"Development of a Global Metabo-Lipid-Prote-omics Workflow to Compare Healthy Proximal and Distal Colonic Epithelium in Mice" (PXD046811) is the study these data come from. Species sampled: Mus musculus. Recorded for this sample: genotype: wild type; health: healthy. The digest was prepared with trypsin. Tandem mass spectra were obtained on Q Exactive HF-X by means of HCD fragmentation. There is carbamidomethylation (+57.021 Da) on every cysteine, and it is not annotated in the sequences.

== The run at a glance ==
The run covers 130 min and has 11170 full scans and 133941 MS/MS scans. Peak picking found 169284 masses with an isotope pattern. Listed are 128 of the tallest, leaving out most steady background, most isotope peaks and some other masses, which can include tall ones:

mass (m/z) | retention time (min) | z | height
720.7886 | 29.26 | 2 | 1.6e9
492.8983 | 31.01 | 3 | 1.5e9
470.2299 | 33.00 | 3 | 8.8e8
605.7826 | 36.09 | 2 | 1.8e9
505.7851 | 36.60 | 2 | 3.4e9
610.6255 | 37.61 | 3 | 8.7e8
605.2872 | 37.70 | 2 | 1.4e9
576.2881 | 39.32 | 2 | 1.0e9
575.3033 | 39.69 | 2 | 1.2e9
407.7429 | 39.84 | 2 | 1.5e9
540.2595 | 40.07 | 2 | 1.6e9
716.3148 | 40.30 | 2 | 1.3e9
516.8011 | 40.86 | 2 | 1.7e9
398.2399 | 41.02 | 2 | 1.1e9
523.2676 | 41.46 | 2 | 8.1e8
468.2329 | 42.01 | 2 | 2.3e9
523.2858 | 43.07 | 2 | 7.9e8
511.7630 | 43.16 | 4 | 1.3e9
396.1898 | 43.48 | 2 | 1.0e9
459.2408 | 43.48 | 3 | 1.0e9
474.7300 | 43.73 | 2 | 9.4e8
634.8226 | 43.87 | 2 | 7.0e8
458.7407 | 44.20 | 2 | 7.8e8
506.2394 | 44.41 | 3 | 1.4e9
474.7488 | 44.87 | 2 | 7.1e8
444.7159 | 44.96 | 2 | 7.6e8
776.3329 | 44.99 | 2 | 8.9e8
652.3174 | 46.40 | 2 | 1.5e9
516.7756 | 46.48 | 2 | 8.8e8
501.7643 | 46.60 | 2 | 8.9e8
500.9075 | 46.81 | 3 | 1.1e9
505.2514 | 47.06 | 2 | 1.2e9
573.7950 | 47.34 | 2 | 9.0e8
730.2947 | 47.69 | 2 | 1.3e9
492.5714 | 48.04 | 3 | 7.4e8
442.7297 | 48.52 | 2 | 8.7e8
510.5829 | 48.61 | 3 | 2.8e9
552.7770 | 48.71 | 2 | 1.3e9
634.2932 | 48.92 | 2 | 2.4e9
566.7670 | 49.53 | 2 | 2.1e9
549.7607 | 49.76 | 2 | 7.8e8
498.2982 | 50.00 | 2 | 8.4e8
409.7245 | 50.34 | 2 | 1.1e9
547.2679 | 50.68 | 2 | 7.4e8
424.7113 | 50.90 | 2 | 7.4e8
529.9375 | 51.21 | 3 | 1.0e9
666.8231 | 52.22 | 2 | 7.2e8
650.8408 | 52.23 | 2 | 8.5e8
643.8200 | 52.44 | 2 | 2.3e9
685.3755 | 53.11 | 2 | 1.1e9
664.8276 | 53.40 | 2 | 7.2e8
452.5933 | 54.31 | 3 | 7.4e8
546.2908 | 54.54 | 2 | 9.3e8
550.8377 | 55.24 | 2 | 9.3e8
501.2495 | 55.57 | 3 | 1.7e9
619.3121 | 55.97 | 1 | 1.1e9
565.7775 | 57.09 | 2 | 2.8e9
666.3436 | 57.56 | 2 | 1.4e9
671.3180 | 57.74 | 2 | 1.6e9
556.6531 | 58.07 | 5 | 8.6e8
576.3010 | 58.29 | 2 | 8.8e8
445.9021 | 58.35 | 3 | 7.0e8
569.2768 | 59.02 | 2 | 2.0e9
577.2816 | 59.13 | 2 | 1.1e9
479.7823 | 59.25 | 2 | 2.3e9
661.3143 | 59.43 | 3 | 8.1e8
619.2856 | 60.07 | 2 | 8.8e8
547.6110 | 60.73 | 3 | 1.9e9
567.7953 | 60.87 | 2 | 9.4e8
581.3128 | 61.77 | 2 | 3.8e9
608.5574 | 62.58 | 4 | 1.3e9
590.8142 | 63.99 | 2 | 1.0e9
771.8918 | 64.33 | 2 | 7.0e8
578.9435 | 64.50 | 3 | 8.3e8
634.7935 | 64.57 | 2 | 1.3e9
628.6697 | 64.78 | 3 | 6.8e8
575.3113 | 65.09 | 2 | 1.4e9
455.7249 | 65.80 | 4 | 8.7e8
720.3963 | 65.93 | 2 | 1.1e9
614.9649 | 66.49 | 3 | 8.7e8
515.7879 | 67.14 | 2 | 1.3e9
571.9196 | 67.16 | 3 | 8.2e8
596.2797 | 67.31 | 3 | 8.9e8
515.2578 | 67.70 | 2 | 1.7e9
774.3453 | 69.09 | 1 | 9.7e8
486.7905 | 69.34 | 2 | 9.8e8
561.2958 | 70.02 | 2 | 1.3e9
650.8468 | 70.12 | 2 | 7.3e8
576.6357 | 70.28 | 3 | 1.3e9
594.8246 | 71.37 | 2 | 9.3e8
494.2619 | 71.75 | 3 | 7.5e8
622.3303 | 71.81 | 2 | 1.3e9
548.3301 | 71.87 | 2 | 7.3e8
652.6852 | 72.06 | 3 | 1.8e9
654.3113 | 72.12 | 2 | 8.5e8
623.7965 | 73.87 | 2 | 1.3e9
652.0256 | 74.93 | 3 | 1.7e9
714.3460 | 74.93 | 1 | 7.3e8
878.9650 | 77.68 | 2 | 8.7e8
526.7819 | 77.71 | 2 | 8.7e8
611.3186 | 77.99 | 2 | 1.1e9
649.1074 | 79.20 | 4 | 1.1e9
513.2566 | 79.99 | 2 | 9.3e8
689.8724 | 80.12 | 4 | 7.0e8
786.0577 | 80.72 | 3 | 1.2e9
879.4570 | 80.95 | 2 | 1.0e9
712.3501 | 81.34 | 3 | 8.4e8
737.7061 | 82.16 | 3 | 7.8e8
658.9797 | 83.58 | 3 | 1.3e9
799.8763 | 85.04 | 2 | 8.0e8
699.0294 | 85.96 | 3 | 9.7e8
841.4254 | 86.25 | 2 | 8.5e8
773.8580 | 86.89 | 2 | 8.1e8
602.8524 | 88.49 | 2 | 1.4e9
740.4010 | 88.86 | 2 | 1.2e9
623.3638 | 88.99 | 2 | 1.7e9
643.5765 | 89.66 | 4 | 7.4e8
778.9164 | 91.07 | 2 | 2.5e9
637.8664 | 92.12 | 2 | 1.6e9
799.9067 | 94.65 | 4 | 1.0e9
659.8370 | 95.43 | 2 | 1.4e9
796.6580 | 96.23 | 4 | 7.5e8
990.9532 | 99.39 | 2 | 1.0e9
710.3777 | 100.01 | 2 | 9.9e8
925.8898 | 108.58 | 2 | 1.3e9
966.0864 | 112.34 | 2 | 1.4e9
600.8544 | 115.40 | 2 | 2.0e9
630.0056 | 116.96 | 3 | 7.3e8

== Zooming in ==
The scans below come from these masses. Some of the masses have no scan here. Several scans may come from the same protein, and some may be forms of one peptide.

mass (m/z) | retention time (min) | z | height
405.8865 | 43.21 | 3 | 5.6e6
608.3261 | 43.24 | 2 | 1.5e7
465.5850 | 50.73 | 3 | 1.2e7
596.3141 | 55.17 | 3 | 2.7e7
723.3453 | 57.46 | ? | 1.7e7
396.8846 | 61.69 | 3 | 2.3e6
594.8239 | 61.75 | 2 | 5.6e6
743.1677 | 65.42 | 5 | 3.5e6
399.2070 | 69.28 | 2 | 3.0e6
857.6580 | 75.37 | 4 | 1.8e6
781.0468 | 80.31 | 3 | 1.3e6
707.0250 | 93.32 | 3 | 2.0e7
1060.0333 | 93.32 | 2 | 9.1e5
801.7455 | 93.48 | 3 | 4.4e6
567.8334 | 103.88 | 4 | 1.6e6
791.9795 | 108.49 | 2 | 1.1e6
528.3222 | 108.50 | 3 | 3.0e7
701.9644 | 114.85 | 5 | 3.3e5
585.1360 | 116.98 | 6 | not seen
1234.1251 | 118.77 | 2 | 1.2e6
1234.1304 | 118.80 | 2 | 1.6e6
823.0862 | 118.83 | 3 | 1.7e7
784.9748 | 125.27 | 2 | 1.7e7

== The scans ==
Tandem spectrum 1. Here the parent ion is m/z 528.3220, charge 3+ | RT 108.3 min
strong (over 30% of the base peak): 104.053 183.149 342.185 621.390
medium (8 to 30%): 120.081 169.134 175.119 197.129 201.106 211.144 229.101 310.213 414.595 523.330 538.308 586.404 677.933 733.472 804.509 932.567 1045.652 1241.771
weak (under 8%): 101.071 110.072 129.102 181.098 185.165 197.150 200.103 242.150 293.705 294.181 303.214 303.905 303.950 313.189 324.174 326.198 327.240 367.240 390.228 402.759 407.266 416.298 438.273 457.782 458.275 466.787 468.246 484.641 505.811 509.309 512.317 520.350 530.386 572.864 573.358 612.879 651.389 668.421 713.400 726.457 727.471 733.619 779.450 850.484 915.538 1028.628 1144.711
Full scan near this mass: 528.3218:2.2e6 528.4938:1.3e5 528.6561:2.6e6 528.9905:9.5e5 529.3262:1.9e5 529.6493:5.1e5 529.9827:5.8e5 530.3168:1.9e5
Peptide: MPIPVIQAFGILKR, 0.99
Assignments: y1 +R 175.119, y2 +K 303.214, y3 +L 416.298, y5 +GI 586.404, y5 2+ 293.705, y6 +F 733.472, y6 2+ 367.240, y7 +A 804.509, y7 2+ 402.759, y8 +Q 932.567, y8 2+ 466.787, y9 +I 1045.652, y9 2+ 523.330, y10 +V 1144.711, y10 2+ 572.864, y11 +P 1241.771, y11 2+ 621.390, y11 3+ 414.595, y12 2+ +I 677.933, y13 2+ +P 726.457, y13 3+ 484.641, b2 +MP 229.101, b3 +I 342.185, b5 +PV 538.308, b6 +I 651.389, b7 +Q 779.450, b8 +A 850.484, y8-NH3 915.538, y8-NH3 2+ 458.275, y9-NH3 1028.628, y11-NH3 2+ 612.879, b3-H2O 324.174, a2 201.106, int(PV-CO) 169.134, int(PI-CO) 183.149, int(PV) 197.129, int(QA) 200.103, int(PI) 211.144, int(IQ) 242.150, int(IPV) 310.213, int(IQA) 313.189, int(PIPV) 407.266, int(PVIQ) 438.273, int(PVIQA) 509.309, int(PIPVI) 520.350, immonium Q 101.071, immonium M 104.053, immonium F 120.081

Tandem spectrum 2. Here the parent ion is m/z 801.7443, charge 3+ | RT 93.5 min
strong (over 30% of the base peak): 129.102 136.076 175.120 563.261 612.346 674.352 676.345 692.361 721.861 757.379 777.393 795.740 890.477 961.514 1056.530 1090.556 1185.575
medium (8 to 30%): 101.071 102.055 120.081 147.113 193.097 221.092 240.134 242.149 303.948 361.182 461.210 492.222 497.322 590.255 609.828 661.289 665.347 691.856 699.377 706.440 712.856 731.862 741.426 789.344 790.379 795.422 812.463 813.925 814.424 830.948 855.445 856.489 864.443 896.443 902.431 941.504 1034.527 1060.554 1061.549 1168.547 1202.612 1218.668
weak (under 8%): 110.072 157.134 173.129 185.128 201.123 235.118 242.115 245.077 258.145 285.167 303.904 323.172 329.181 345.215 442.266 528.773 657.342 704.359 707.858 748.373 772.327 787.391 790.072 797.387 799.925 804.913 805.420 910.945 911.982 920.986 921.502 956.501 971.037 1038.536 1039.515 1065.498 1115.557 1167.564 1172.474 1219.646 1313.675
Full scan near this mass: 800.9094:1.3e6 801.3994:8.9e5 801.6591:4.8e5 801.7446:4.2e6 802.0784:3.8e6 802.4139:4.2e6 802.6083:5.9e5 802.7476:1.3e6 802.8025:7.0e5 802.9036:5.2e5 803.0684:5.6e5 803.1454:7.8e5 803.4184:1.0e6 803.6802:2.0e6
Peptide: QRVIDSLEDEKEALTLAMADR, 0.99
Assignments: y1 +R 175.120, y3 +AD 361.182, y4 +M 492.222, y5 +A 563.261, y6 +L 676.345, y7 +T 777.393, y8 +L 890.477, y9 +A 961.514, y10 +E 1090.556, y11 2+ +K 609.828, y12 2+ +E 674.352, y13 2+ +D 731.862, y16 2+ +SLE 896.443, b2 +QR 285.167, b4 +VI 497.322, b5 +D 612.346, b6 +S 699.377, b7 +L 812.463, b8 +E 941.504, b9 +D 1056.530, b9 2+ 528.773, b10 +E 1185.575, b11 +K 1313.675, b11 2+ 657.342, b12 2+ +E 721.861, b13 2+ +A 757.379, b14 2+ +L 813.925, b15 2+ +T 864.443, b16 2+ +L 920.986, b17 2+ +A 956.501, y12-H2O 2+ 665.347, b9-NH3 1039.515, b10-H2O 1167.564, b10-NH3 1168.547, b12-H2O 2+ 712.856, b13-H2O 2+ 748.373, b14-H2O 2+ 804.913, b15-H2O 2+ 855.445, b16-H2O 2+ 911.982, a1 101.071, precursor-H2O 3+ 795.740, int(AL-CO) 157.134, int(SL-CO) 173.129, int(AL) 185.128, int(SL) 201.123, int(EK-H2O) 240.134, int(ED) 245.077, int(EK) 258.145, int(KEA) 329.181, int(KEAL) 442.266, immonium E 102.055, b14-H2O 2+ 13C 805.420, b14 2+ 13C 814.424

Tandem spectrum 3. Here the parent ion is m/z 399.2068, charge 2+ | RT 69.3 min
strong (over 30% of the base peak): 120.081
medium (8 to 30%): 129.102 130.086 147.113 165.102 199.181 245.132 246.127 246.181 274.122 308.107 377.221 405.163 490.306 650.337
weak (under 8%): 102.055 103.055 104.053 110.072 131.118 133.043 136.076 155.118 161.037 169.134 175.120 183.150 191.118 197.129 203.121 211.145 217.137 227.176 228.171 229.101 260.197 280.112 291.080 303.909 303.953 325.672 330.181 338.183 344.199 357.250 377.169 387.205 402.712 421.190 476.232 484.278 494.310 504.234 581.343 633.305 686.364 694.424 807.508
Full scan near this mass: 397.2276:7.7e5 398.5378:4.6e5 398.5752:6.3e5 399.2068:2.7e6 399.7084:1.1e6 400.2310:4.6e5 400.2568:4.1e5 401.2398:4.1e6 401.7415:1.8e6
Peptide: VPPVPSDS, 0.90
Assignments: y3 +SDS 308.107, y4 +P 405.163, y5 +V 504.234, b2 +VP 197.129, b5 +PVP 490.306, a2 169.134

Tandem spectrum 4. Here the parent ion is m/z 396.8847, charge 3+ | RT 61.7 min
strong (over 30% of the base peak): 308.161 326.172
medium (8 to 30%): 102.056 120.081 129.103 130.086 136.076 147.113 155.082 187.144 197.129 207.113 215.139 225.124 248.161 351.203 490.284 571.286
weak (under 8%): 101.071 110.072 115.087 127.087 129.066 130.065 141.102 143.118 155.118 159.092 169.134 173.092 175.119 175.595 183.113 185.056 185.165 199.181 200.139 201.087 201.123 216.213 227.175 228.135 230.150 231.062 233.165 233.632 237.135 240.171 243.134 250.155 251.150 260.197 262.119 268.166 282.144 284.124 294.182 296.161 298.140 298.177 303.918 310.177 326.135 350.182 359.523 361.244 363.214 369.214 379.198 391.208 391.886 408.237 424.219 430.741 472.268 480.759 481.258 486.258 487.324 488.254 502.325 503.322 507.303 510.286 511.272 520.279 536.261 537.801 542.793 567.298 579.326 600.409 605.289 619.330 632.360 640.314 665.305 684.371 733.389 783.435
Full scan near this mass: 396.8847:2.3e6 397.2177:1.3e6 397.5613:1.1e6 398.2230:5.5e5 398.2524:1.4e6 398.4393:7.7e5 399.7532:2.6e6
Peptide: NLRWEELTK, 0.90
Assignments: y1 +K 147.113, y2 +T 248.161, y3 +L 361.244, y4 +E 490.284, y5 +E 619.330, y7 2+ +RW 481.258, y8 2+ +L 537.801, b2 +NL 228.135, b5 2+ +RWE 350.182, y1-H2O 129.103, y1-NH3 130.086, y2-H2O 230.150, y4-NH3 2+ 237.135, a2 200.139, precursor-NH3 3+ 391.208, immonium E 102.056, immonium W 159.092

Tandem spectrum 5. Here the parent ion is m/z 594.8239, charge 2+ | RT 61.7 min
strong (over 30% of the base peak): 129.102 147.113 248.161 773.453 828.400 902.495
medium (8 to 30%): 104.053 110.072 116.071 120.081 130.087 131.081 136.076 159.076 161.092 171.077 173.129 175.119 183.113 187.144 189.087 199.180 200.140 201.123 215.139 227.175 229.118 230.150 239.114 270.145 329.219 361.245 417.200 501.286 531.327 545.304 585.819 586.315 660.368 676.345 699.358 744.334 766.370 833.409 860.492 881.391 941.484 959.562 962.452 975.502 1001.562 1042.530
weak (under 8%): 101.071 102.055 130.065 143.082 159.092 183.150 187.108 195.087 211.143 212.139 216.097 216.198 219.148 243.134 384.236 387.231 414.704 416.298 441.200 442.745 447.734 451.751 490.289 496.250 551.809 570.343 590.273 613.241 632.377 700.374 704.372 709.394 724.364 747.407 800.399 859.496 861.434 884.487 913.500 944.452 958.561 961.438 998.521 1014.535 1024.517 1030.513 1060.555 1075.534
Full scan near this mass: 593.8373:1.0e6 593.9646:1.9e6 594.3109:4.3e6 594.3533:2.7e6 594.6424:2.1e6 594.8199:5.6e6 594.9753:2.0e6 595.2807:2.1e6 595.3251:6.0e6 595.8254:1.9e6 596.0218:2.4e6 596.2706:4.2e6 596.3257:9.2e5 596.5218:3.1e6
The same neutral mass as scan 4, in a different charge state and at about the same time. The peaks in common include scan 4's y1, y2, y3 and y4.
Peptide: NLRWEELTK, 0.99
Assignments: y1 +K 147.113, y2 +T 248.161, y3 +L 361.245, y4 +E 490.289, b3 +NLR 384.236, b5 +WE 699.358, b6 +E 828.400, b6 2+ 414.704, b7 +L 941.484, b8 +T 1042.530, y1-H2O 129.102, y1-NH3 130.087, y2-H2O 230.150, b8-H2O 1024.517, a2 200.140, a8 1014.535, precursor-H2O 2+ 585.819, precursor-NH3 2+ 586.315, immonium E 102.055, immonium W 159.092

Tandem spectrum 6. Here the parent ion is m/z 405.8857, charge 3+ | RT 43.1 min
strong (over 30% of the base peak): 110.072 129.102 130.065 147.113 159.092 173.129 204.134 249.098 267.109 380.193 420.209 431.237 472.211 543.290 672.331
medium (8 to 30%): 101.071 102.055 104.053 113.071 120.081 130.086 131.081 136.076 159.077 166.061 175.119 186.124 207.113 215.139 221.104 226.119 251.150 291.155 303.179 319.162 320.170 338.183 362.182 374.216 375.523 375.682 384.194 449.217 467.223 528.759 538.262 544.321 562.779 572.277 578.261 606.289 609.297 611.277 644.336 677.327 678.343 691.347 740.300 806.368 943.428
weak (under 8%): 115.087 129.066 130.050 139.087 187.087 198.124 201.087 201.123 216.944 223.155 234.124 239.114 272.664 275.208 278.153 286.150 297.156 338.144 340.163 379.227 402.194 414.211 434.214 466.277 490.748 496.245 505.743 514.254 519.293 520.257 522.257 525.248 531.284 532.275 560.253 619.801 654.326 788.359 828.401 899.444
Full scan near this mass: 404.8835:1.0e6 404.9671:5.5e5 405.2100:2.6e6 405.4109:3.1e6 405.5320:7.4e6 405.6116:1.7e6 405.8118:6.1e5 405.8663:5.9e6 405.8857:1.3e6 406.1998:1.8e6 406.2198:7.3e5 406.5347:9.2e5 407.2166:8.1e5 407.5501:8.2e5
Peptide: SRLDAELGAQR, 0.99
Assignments: y1 +R 175.119, y2 +Q 303.179, y3 +A 374.216, y4 +G 431.237, y5 +L 544.321, y5 2+ 272.664, b5 543.290, b6 +E 672.331, y2-NH3 286.150, y4-NH3 414.211, b6-H2O 654.326, a6 644.336, immonium Q 101.071, immonium E 102.055

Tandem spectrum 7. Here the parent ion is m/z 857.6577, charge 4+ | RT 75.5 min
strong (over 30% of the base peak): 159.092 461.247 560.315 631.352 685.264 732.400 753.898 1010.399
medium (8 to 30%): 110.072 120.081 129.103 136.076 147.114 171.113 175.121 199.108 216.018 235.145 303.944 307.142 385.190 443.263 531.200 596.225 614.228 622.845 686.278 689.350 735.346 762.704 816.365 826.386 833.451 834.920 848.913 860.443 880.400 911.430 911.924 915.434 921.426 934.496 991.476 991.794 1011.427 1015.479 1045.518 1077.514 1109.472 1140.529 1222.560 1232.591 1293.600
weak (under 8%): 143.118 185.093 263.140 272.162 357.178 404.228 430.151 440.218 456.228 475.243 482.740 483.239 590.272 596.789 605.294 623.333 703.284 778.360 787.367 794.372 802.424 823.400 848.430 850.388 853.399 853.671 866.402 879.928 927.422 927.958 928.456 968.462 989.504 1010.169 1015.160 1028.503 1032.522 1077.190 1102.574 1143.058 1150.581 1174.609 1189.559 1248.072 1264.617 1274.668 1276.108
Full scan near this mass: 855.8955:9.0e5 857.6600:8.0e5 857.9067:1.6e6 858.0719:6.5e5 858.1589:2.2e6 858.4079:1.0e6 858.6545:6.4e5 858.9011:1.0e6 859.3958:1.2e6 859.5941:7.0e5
Peptide: TPWAAVNHSSASYSNWPGHLDSQTTTAVGSAAR, 0.99
Assignments: y1 +R 175.121, y4 +SAA 404.228, y5 +G 461.247, y6 +V 560.315, y7 +A 631.352, y8 +T 732.400, y9 +T 833.451, y10 +T 934.496, y13 +DSQ 1264.617, y14 2+ +L 689.350, y17 2+ +PGH 834.920, y18 2+ +W 927.958, y20 2+ +SN 1028.503, y24 2+ 1232.591, y25 2+ +S 1276.108, y29 3+ 991.476, y30 3+ +A 1015.160, y31 3+ +W 1077.190, b2 +TP 199.108, b3 +W 385.190, b4 +A 456.228, b9 2+ 482.740, b12 2+ +SAS 605.294, b15 2+ +YSN 787.367, b16 2+ +W 880.400, y11-NH3 1045.518, b15-H2O 2+ 778.360, a2 171.113, precursor-NH3 4+ 853.399, int(TAV) 272.162, immonium H 110.072, immonium Y 136.076, immonium W 159.092, b9 2+ 13C 483.239, y18 2+ 13C 928.456

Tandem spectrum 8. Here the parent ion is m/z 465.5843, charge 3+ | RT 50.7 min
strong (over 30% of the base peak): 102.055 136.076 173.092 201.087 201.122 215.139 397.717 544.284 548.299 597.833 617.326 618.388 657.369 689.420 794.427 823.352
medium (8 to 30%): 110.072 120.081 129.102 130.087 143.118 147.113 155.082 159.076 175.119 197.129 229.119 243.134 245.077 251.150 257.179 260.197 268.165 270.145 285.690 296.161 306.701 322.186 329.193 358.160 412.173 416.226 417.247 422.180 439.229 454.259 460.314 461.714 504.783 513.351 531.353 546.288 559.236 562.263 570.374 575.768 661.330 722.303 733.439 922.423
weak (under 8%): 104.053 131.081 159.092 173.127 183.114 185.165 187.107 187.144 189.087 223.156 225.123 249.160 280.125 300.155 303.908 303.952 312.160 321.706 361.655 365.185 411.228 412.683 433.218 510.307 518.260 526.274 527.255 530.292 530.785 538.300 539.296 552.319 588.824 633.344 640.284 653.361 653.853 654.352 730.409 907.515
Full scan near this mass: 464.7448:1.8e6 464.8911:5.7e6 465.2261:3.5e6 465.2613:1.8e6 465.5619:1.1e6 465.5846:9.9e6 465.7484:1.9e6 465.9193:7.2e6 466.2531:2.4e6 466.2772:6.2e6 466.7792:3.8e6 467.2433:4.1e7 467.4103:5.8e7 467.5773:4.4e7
Peptide: AEVSTIHLQSPGR, 0.99
Assignments: y1 +R 175.119, y3 +PG 329.193, y4 +S 416.226, y5 +Q 544.284, y6 +L 657.369, y7 +H 794.427, y7 2+ 397.717, y8 +I 907.515, y8 2+ 454.259, y9 2+ +T 504.783, y10 2+ +S 548.299, y11 2+ +V 597.833, b2 +AE 201.087, b3 +V 300.155, y5-H2O 526.274, y5-NH3 527.255, y10-H2O 2+ 539.296, y11-H2O 2+ 588.824, a2 173.092, int(STIH) 439.229, immonium E 102.055, immonium H 110.072
Apparently also in the isolation window: LEDIVTYHCSR, 3+, precursor 464.89. Ions: b2 243.134, b3 358.160, y3 422.180, y5 722.303, y6 823.352, y7 922.423

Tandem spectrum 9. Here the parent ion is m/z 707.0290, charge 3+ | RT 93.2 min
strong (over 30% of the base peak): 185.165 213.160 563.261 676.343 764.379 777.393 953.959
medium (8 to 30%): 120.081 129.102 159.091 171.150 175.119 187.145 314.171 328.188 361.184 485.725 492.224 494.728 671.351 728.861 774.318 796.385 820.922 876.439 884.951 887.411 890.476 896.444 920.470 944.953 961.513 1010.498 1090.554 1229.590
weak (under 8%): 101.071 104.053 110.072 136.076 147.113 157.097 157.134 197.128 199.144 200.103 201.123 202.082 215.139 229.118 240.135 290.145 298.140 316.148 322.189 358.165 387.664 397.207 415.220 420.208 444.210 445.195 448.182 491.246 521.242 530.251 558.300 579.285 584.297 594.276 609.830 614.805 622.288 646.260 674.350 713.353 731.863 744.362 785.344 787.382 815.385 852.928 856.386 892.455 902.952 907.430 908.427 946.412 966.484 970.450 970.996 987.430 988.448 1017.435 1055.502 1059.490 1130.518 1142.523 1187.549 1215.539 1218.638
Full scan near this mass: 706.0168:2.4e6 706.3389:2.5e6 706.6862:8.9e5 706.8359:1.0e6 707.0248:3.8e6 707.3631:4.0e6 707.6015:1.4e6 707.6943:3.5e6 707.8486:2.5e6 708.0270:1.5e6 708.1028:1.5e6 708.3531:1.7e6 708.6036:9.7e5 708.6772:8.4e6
Compared with scan 2, this peptide measures about 284.15 Da lighter. Shared peaks include scan 2's y7, y8, y9, y10, y11 2+, y12 2+, y13 2+ and y16 2+. Moved by the same mass: that scan's b6 to 415.220 (b4 here).
Peptide: VIDSLEDEKEALTLAMADR, 0.90
Assignments: y1 +R 175.119, y2 +D 290.145, y3 +A 361.184, y4 +M 492.224, y5 +A 563.261, y6 +L 676.343, y7 +T 777.393, y8 +L 890.476, y9 +A 961.513, y10 +E 1090.554, y11 2+ +K 609.830, y12 2+ +E 674.350, y13 2+ +D 731.863, y14 2+ +E 796.385, y15 2+ +L 852.928, y16 2+ +S 896.444, y17 2+ +D 953.959, y18 2+ +I 1010.498, b2 +VI 213.160, b3 +D 328.188, b4 +S 415.220, b11 1229.590, y14-H2O 2+ 787.382, y17-H2O 2+ 944.953, b4-H2O 397.207, b13-H2O 2+ 713.353, a2 185.165, int(LT-CO) 187.145, int(LT-H2O) 197.128, int(SL) 201.123, int(LT) 215.139, int(ID) 229.118, int(IDS-H2O) 298.140, int(EAL) 314.171, int(IDS) 316.148, int(DSLE) 445.195, immonium M 104.053
Apparently also in the isolation window: CDRVDQLTAQLADLAARGEGESPQAR, 4+, precursor 707.60. Ions: y5 558.300, b5 646.260, y7 744.362, b6 774.318, b8 988.448, b9 1059.490, b10 1187.549

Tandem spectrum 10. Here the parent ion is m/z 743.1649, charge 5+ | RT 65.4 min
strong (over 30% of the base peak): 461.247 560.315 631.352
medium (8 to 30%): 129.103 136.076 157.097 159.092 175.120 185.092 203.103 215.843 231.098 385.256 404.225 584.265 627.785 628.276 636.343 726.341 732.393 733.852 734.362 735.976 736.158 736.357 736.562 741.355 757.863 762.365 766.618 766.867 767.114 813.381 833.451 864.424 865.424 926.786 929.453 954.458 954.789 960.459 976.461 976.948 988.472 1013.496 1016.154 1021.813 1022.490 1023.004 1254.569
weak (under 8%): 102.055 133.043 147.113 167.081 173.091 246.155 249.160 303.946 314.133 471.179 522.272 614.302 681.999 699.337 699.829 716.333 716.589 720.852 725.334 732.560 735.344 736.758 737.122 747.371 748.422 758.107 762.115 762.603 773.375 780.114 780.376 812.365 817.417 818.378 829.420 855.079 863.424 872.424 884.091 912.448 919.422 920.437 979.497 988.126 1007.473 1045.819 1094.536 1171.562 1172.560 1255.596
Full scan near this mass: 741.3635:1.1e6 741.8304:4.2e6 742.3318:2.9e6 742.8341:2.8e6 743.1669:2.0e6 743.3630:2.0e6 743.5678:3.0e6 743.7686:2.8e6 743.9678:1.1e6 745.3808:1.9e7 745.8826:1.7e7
Relative to scan 7, the neutral mass is about 284.19 Da heavier. Recurring here: that scan's y1, y4, y5, y6, y7, y8 and y9. Shifted by that mass, divided by the ion's charge: scan 7's b15 2+ to 929.453 (b17 2+ here), b16 2+ to 1022.490 (b18 2+ here).
Peptide: RKTPWAAVNHSSASYSNWPGHLDSQTTTAVGSAAR, 0.90
Assignments: y1 +R 175.120, y2 +A 246.155, y4 +SA 404.225, y5 +G 461.247, y6 +V 560.315, y7 +A 631.352, y8 +T 732.393, y9 +T 833.451, b16 2+ 872.424, b17 2+ +N 929.453, b18 2+ +W 1022.490, b18 3+ 681.999, b23 3+ 855.079, b24 3+ +S 884.091, b26 3+ +QT 960.459, y19-NH3 2+ 976.461, b16-H2O 2+ 863.424, b18-H2O 2+ 1013.496, immonium Y 136.076, immonium W 159.092

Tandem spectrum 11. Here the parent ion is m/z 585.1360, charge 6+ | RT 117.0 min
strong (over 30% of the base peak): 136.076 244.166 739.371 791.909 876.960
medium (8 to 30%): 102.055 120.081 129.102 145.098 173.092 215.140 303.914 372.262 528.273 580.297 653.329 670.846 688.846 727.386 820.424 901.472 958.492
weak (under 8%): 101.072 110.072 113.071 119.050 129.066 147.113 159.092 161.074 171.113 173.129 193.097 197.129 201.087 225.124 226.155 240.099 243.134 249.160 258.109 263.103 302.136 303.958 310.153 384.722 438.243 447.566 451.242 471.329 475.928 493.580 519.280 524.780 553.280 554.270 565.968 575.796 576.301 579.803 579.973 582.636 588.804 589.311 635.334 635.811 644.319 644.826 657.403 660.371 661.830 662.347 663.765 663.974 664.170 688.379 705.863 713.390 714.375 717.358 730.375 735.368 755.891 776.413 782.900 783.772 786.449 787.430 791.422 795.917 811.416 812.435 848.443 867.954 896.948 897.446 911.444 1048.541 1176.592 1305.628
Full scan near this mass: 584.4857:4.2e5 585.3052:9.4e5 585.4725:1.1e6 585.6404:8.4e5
Peptide: TAHKN(+0.98)GSTLKETAIELGYLTAEQFDEWVKPK, 0.90
Assignments: y1 +K 147.113, y2 +P 244.166, y3 +K 372.262, y4 +V 471.329, y5 +W 657.403, y6 +E 786.449, y7 +D 901.472, y7 2+ 451.242, y8 +F 1048.541, y8 2+ 524.780, y9 +Q 1176.592, y9 2+ 588.804, y10 +E 1305.628, y10 2+ 653.329, y11 2+ +A 688.846, y12 2+ +T 739.371, y13 2+ +L 795.917, b2 +TA 173.092, b3 +H 310.153, b4 +K 438.243, b5 +N(+0.98) 553.280, b9 911.444, b12 2+ +KET 635.334, b13 2+ +A 670.846, b13 3+ 447.566, b14 2+ +I 727.386, b15 2+ +E 791.909, b15 3+ 528.273, b16 2+ +L 848.443, b16 3+ 565.968, b17 2+ +G 876.960, b18 2+ +Y 958.492, y1-H2O 129.102, y2-H2O 226.155, y6-H2O 2+ 384.722, y9-H2O 2+ 579.803, y9-NH3 2+ 580.297, y10-H2O 2+ 644.319, y12-H2O 2+ 730.375, y15-H2O 2+ 896.948, y15-NH3 2+ 897.446, b11-H2O 2+ 575.796, b13-H2O 2+ 661.830, b15-H2O 2+ 782.900, b17-H2O 2+ 867.954, a2 145.098, int(LG) 171.113, int(TL-H2O) 197.129, int(AE) 201.087, int(TL) 215.140, int(IE-H2O) 225.124, int(EQ-H2O) 240.099, int(IE) 243.134, int(EQ) 258.109, int(FD) 263.103, int(ETA) 302.136, immonium Q 101.072, immonium E 102.055, immonium H 110.072, immonium F 120.081, immonium Y 136.076, immonium W 159.092, b11-H2O 2+ 13C 576.301, y9 2+ 13C 589.311, y10-H2O 2+ 13C 644.826

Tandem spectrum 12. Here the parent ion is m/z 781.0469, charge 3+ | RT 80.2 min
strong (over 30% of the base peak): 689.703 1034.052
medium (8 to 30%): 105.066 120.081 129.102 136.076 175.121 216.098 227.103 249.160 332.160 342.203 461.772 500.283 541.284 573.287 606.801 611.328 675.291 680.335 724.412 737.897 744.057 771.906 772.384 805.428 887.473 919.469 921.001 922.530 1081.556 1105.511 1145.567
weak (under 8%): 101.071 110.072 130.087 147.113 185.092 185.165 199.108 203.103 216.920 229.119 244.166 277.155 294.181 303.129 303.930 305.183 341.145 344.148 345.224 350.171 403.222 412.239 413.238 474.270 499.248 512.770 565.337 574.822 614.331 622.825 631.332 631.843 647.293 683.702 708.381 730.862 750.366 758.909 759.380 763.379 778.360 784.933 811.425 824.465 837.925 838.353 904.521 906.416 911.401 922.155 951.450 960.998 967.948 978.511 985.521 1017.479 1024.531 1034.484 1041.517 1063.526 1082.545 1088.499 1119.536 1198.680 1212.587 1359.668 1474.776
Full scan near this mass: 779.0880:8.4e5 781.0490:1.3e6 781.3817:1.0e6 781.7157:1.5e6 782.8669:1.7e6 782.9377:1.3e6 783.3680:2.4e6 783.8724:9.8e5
Peptide: SQSSNDTFPTAMHIAAAVEVHK, 0.90
Assignments: y1 +K 147.113, y8 824.465, y14 1474.776, y14 2+ 737.897, y15 2+ +F 811.425, y17 2+ +DT 919.469, y19 3+ +SN 680.335, y20 2+ +S 1063.526, b2 +SQ 216.098, b3 +S 303.129, y1-H2O 129.102, y1-NH3 130.087, b18-H2O 2+ 906.416, immonium Q 101.071, immonium H 110.072, immonium F 120.081

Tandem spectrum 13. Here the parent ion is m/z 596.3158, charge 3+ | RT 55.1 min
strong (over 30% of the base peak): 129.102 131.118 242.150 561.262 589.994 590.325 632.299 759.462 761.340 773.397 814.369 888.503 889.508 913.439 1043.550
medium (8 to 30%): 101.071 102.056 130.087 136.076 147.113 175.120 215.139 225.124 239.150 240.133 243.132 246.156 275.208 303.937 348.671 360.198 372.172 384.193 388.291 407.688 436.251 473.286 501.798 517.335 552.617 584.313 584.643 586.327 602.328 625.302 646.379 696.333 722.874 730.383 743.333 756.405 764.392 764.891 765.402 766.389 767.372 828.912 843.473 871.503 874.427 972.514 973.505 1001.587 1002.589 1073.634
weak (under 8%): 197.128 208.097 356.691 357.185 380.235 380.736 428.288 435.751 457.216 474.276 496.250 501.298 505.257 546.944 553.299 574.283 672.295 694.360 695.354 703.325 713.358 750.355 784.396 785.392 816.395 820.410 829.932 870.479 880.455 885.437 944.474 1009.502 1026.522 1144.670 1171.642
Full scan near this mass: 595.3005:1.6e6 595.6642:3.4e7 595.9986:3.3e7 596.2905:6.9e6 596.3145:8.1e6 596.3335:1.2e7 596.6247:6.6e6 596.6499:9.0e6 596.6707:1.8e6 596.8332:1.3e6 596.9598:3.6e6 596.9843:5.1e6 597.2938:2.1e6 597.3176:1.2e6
Peptide: LQTGSEKAELQELNAR, 0.99
Assignments: y1 +R 175.120, y2 +A 246.156, y3 +N 360.198, y4 +L 473.286, y5 +E 602.328, y6 +Q 730.383, y7 +L 843.473, y8 +E 972.514, y9 +A 1043.550, y10 +K 1171.642, y10 2+ 586.327, y12 2+ +SE 694.360, y13 2+ +G 722.874, y14 2+ +T 773.397, b2 +LQ 242.150, b9 944.474, y5-H2O 584.313, y6-NH3 713.358, y6-H2O 2+ 356.691, y6-NH3 2+ 357.185, y9-NH3 1026.522, y14-H2O 2+ 764.392, y14-NH3 2+ 764.891, y15-NH3 2+ 828.912, b2-NH3 225.124, immonium Q 101.071, immonium E 102.056
Apparently also in the isolation window: QKQQEAALELEELKK, 3+, precursor 595.66. Ions: y1 147.113, y2 275.208, y3 388.291, y4 517.335, y5 646.379, y6 759.462, b7 784.396, y7 888.503, y8 1001.587

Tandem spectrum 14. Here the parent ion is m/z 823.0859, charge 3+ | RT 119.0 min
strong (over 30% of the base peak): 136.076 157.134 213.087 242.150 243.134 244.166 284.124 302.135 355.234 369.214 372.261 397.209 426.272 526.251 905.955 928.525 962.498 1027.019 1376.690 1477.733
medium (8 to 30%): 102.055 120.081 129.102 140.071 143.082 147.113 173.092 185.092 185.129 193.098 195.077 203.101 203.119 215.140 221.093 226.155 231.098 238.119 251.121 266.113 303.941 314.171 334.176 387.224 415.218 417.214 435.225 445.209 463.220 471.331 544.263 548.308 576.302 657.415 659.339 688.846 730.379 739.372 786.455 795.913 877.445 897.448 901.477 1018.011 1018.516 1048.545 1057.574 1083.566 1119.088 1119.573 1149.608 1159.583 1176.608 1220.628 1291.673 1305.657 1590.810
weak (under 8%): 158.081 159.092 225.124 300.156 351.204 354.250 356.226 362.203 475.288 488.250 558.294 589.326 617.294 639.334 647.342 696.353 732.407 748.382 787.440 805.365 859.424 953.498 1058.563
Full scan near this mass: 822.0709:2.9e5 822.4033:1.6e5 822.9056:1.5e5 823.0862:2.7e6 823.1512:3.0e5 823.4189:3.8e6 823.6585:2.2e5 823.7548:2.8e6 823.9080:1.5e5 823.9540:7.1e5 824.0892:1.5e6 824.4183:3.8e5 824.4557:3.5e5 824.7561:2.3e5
Against scan 11, this peptide measures about 1038.54 Da lighter. The peaks in common include that scan's y6, y7, y8, y9, y10, y11 2+, y12 2+ and y13 2+.
Peptide: ETAIELGYLTAEQFDEWVKPK, 0.99
Assignments: y1 +K 147.113, y2 +P 244.166, y3 +K 372.261, y4 +V 471.331, y5 +W 657.415, y6 +E 786.455, y7 +D 901.477, y8 +F 1048.545, y9 +Q 1176.608, y10 +E 1305.657, y11 +A 1376.690, y11 2+ 688.846, y12 +T 1477.733, y12 2+ 739.372, y13 +L 1590.810, y13 2+ 795.913, y15 2+ +GY 905.955, y16 2+ +L 962.498, y17 2+ +E 1027.019, y18 2+ +I 1083.566, y19 2+ +A 1119.088, b2 +ET 231.098, b3 +A 302.135, b4 +I 415.218, b5 +E 544.263, y1-H2O 129.102, y2-H2O 226.155, y3-H2O 354.250, y3-NH3 355.234, y9-NH3 1159.583, y15-NH3 2+ 897.448, y16-H2O 2+ 953.498, y17-H2O 2+ 1018.011, y17-NH3 2+ 1018.516, b2-H2O 213.087, b3-H2O 284.124, b4-H2O 397.209, b5-H2O 526.251, b6-H2O 639.334, b7-H2O 696.353, b8-H2O 859.424, a1 102.055, a2 203.101, a4 387.224, int(AI-CO) 157.134, int(TA) 173.092, int(AI) 185.129, int(GY-CO) 193.098, int(LT) 215.140, int(GY) 221.093, int(IE-H2O) 225.124, int(IE) 243.134, int(ELG) 300.156, int(AIE) 314.171, int(LGY) 334.176, int(GYLT) 435.225, int(ELGY) 463.220, immonium F 120.081, immonium Y 136.076, immonium W 159.092

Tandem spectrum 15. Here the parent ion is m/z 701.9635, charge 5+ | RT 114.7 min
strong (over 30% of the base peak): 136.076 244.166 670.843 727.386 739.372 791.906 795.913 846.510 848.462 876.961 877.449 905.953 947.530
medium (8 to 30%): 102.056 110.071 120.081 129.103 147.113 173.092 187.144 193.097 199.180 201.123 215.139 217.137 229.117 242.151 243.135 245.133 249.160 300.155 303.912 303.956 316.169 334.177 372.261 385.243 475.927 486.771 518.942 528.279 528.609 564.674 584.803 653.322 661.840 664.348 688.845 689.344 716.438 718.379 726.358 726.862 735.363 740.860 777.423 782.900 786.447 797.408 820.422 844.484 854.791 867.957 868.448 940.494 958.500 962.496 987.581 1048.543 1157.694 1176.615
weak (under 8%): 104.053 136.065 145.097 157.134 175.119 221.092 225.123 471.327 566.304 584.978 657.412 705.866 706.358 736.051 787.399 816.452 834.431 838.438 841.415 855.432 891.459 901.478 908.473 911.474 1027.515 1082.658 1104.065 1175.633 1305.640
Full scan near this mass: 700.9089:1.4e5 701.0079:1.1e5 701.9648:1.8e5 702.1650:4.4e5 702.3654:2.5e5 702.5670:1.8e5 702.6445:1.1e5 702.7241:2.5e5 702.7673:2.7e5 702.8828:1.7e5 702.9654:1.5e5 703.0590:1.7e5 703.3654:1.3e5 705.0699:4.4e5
The same neutral mass as scan 11, at another charge, but 2 min earlier. Recurring here: scan 11's y7, y8, y9, y10, y10 2+, y11 2+, y12 2+ and y13 2+.
Peptide: TAHKN(+0.98)GSTLKETAIELGYLTAEQFDEWVKPK, 0.90
Assignments: y1 +K 147.113, y2 +P 244.166, y3 +K 372.261, y4 +V 471.327, y5 +W 657.412, y6 +E 786.447, y7 +D 901.478, y8 +F 1048.543, y9 +Q 1176.615, y10 +E 1305.640, y10 2+ 653.322, y11 2+ +A 688.845, y12 2+ +T 739.372, y13 2+ +L 795.913, y14 2+ +Y 877.449, y15 2+ +G 905.953, y16 2+ +L 962.496, b2 +TA 173.092, b11 2+ 584.803, b13 2+ +TA 670.843, b14 2+ +I 727.386, b15 2+ +E 791.906, b15 3+ 528.279, b16 2+ +L 848.462, b17 2+ +G 876.961, b17 3+ 584.978, b18 2+ +Y 958.500, y1-H2O 129.103, y13-NH3 2+ 787.399, b13-H2O 2+ 661.840, b14-H2O 2+ 718.379, b15-H2O 2+ 782.900, b17-H2O 2+ 867.957, b17-NH3 2+ 868.448, a2 145.097, int(TL-CO) 187.144, int(GY-CO) 193.097, int(TL) 215.139, int(GY) 221.092, int(IE-H2O) 225.123, int(IE) 243.135, int(ELG) 300.155, int(LGY) 334.177, immonium E 102.056, immonium H 110.071, immonium F 120.081, immonium Y 136.076, b15 3+ 13C 528.609, y11 2+ 13C 689.344

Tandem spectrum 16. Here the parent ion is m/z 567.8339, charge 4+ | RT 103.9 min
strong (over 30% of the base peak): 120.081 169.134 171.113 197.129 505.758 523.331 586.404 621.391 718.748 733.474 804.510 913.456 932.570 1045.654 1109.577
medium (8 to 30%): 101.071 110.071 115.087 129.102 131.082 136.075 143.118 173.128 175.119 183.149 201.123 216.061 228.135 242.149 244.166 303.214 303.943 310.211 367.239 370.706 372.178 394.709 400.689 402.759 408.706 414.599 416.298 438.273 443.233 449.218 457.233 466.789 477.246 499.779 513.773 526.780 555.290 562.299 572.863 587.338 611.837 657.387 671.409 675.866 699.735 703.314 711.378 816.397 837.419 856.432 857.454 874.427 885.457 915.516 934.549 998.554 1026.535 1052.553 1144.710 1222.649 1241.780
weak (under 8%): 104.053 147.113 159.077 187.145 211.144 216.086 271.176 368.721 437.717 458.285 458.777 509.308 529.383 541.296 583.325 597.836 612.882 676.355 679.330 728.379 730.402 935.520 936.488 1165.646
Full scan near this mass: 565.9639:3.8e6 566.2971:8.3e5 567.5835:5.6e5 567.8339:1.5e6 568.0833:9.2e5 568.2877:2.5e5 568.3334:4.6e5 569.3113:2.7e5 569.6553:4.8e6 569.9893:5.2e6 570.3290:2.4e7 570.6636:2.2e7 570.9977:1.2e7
Peptide: IGGATERMPIPVIQAFGILKR via the M+1 peak, 0.99
Assignments: y1 +R 175.119, y2 +K 303.214, y3 +L 416.298, y4 +I 529.383, y5 +G 586.404, y6 +F 733.474, y6 2+ 367.239, y7 +A 804.510, y7 2+ 402.759, y8 +Q 932.570, y8 2+ 466.789, y9 +I 1045.654, y9 2+ 523.331, y10 +V 1144.710, y10 2+ 572.863, y11 +P 1241.780, y11 2+ 621.391, y11 3+ 414.599, y16 2+ 934.549, y19 3+ +GAT 699.735, y20 3+ +G 718.748, b2 +IG 171.113, b3 +G 228.135, b8 816.397, b8 2+ 408.706, b9 +P 913.456, b9 2+ 457.233, b10 +I 1026.535, b10 2+ 513.773, b11 2+ +P 562.299, b12 +V 1222.649, b12 2+ 611.837, y11-NH3 2+ 612.882, a2 143.118, a9 885.457, int(PV-CO) 169.134, int(PI-CO) 183.149, int(PV) 197.129, int(PI) 211.144, int(IQ) 242.149, int(IPV) 310.211, int(PVIQ) 438.273, int(PVIQA) 509.308, immonium Q 101.071, immonium M 104.053, immonium F 120.081

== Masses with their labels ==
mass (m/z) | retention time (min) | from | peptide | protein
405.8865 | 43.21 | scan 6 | SRLDAELGAQR | Synm
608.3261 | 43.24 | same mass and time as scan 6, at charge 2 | SRLDAELGAQR | Synm
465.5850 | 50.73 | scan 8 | AEVSTIHLQSPGR | Synm
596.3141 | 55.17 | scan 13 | LQTGSEKAELQELNAR | Synm
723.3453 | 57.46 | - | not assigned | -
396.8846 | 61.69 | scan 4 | NLRWEELTK | Synm
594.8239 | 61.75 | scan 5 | NLRWEELTK | Synm
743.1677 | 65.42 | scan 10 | RKTPWAAVNHSSASYSNWPGHLDSQTTTAVGSAAR | Synm
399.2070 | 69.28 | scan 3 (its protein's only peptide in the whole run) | VPPVPSDS | Il21 (rests on one peptide)
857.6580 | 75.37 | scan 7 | TPWAAVNHSSASYSNWPGHLDSQTTTAVGSAAR | Synm
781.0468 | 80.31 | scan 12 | SQSSNDTFPTAMHIAAAVEVHK | Fh
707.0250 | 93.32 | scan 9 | VIDSLEDEKEALTLAMADR | Synm
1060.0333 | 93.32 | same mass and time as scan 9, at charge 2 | VIDSLEDEKEALTLAMADR | Synm
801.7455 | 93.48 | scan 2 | QRVIDSLEDEKEALTLAMADR | Synm
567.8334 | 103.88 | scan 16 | IGGATERMPIPVIQAFGILKR via the M+1 peak | Fh
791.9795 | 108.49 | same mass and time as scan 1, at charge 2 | MPIPVIQAFGILKR | Fh
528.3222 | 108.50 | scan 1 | MPIPVIQAFGILKR | Fh
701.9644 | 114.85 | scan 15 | TAHKN(+0.98)GSTLKETAIELGYLTAEQFDEWVKPK | Fh
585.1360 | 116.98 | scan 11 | TAHKN(+0.98)GSTLKETAIELGYLTAEQFDEWVKPK | Fh
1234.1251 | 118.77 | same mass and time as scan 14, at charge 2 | ETAIELGYLTAEQFDEWVKPK | Fh
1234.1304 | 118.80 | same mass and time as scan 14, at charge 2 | ETAIELGYLTAEQFDEWVKPK | Fh
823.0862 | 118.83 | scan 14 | ETAIELGYLTAEQFDEWVKPK | Fh
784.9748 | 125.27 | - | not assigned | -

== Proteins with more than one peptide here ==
- Scans 1, 11, 12, 14, 15 and 16: 5 peptides of Fumarate hydratase, mitochondrial (Fh, P97807). These scans cover residues 78-98, 181-202 and 471-501 of its 507 residues.
- Scans 2, 4, 5, 6, 7, 8, 9, 10 and 13: 8 peptides of Synemin (Synm, Q70IV5). These scans cover residues 6-21, 107-117, 270-290, 361-395, 537-545 and 590-602 of its 1561 residues.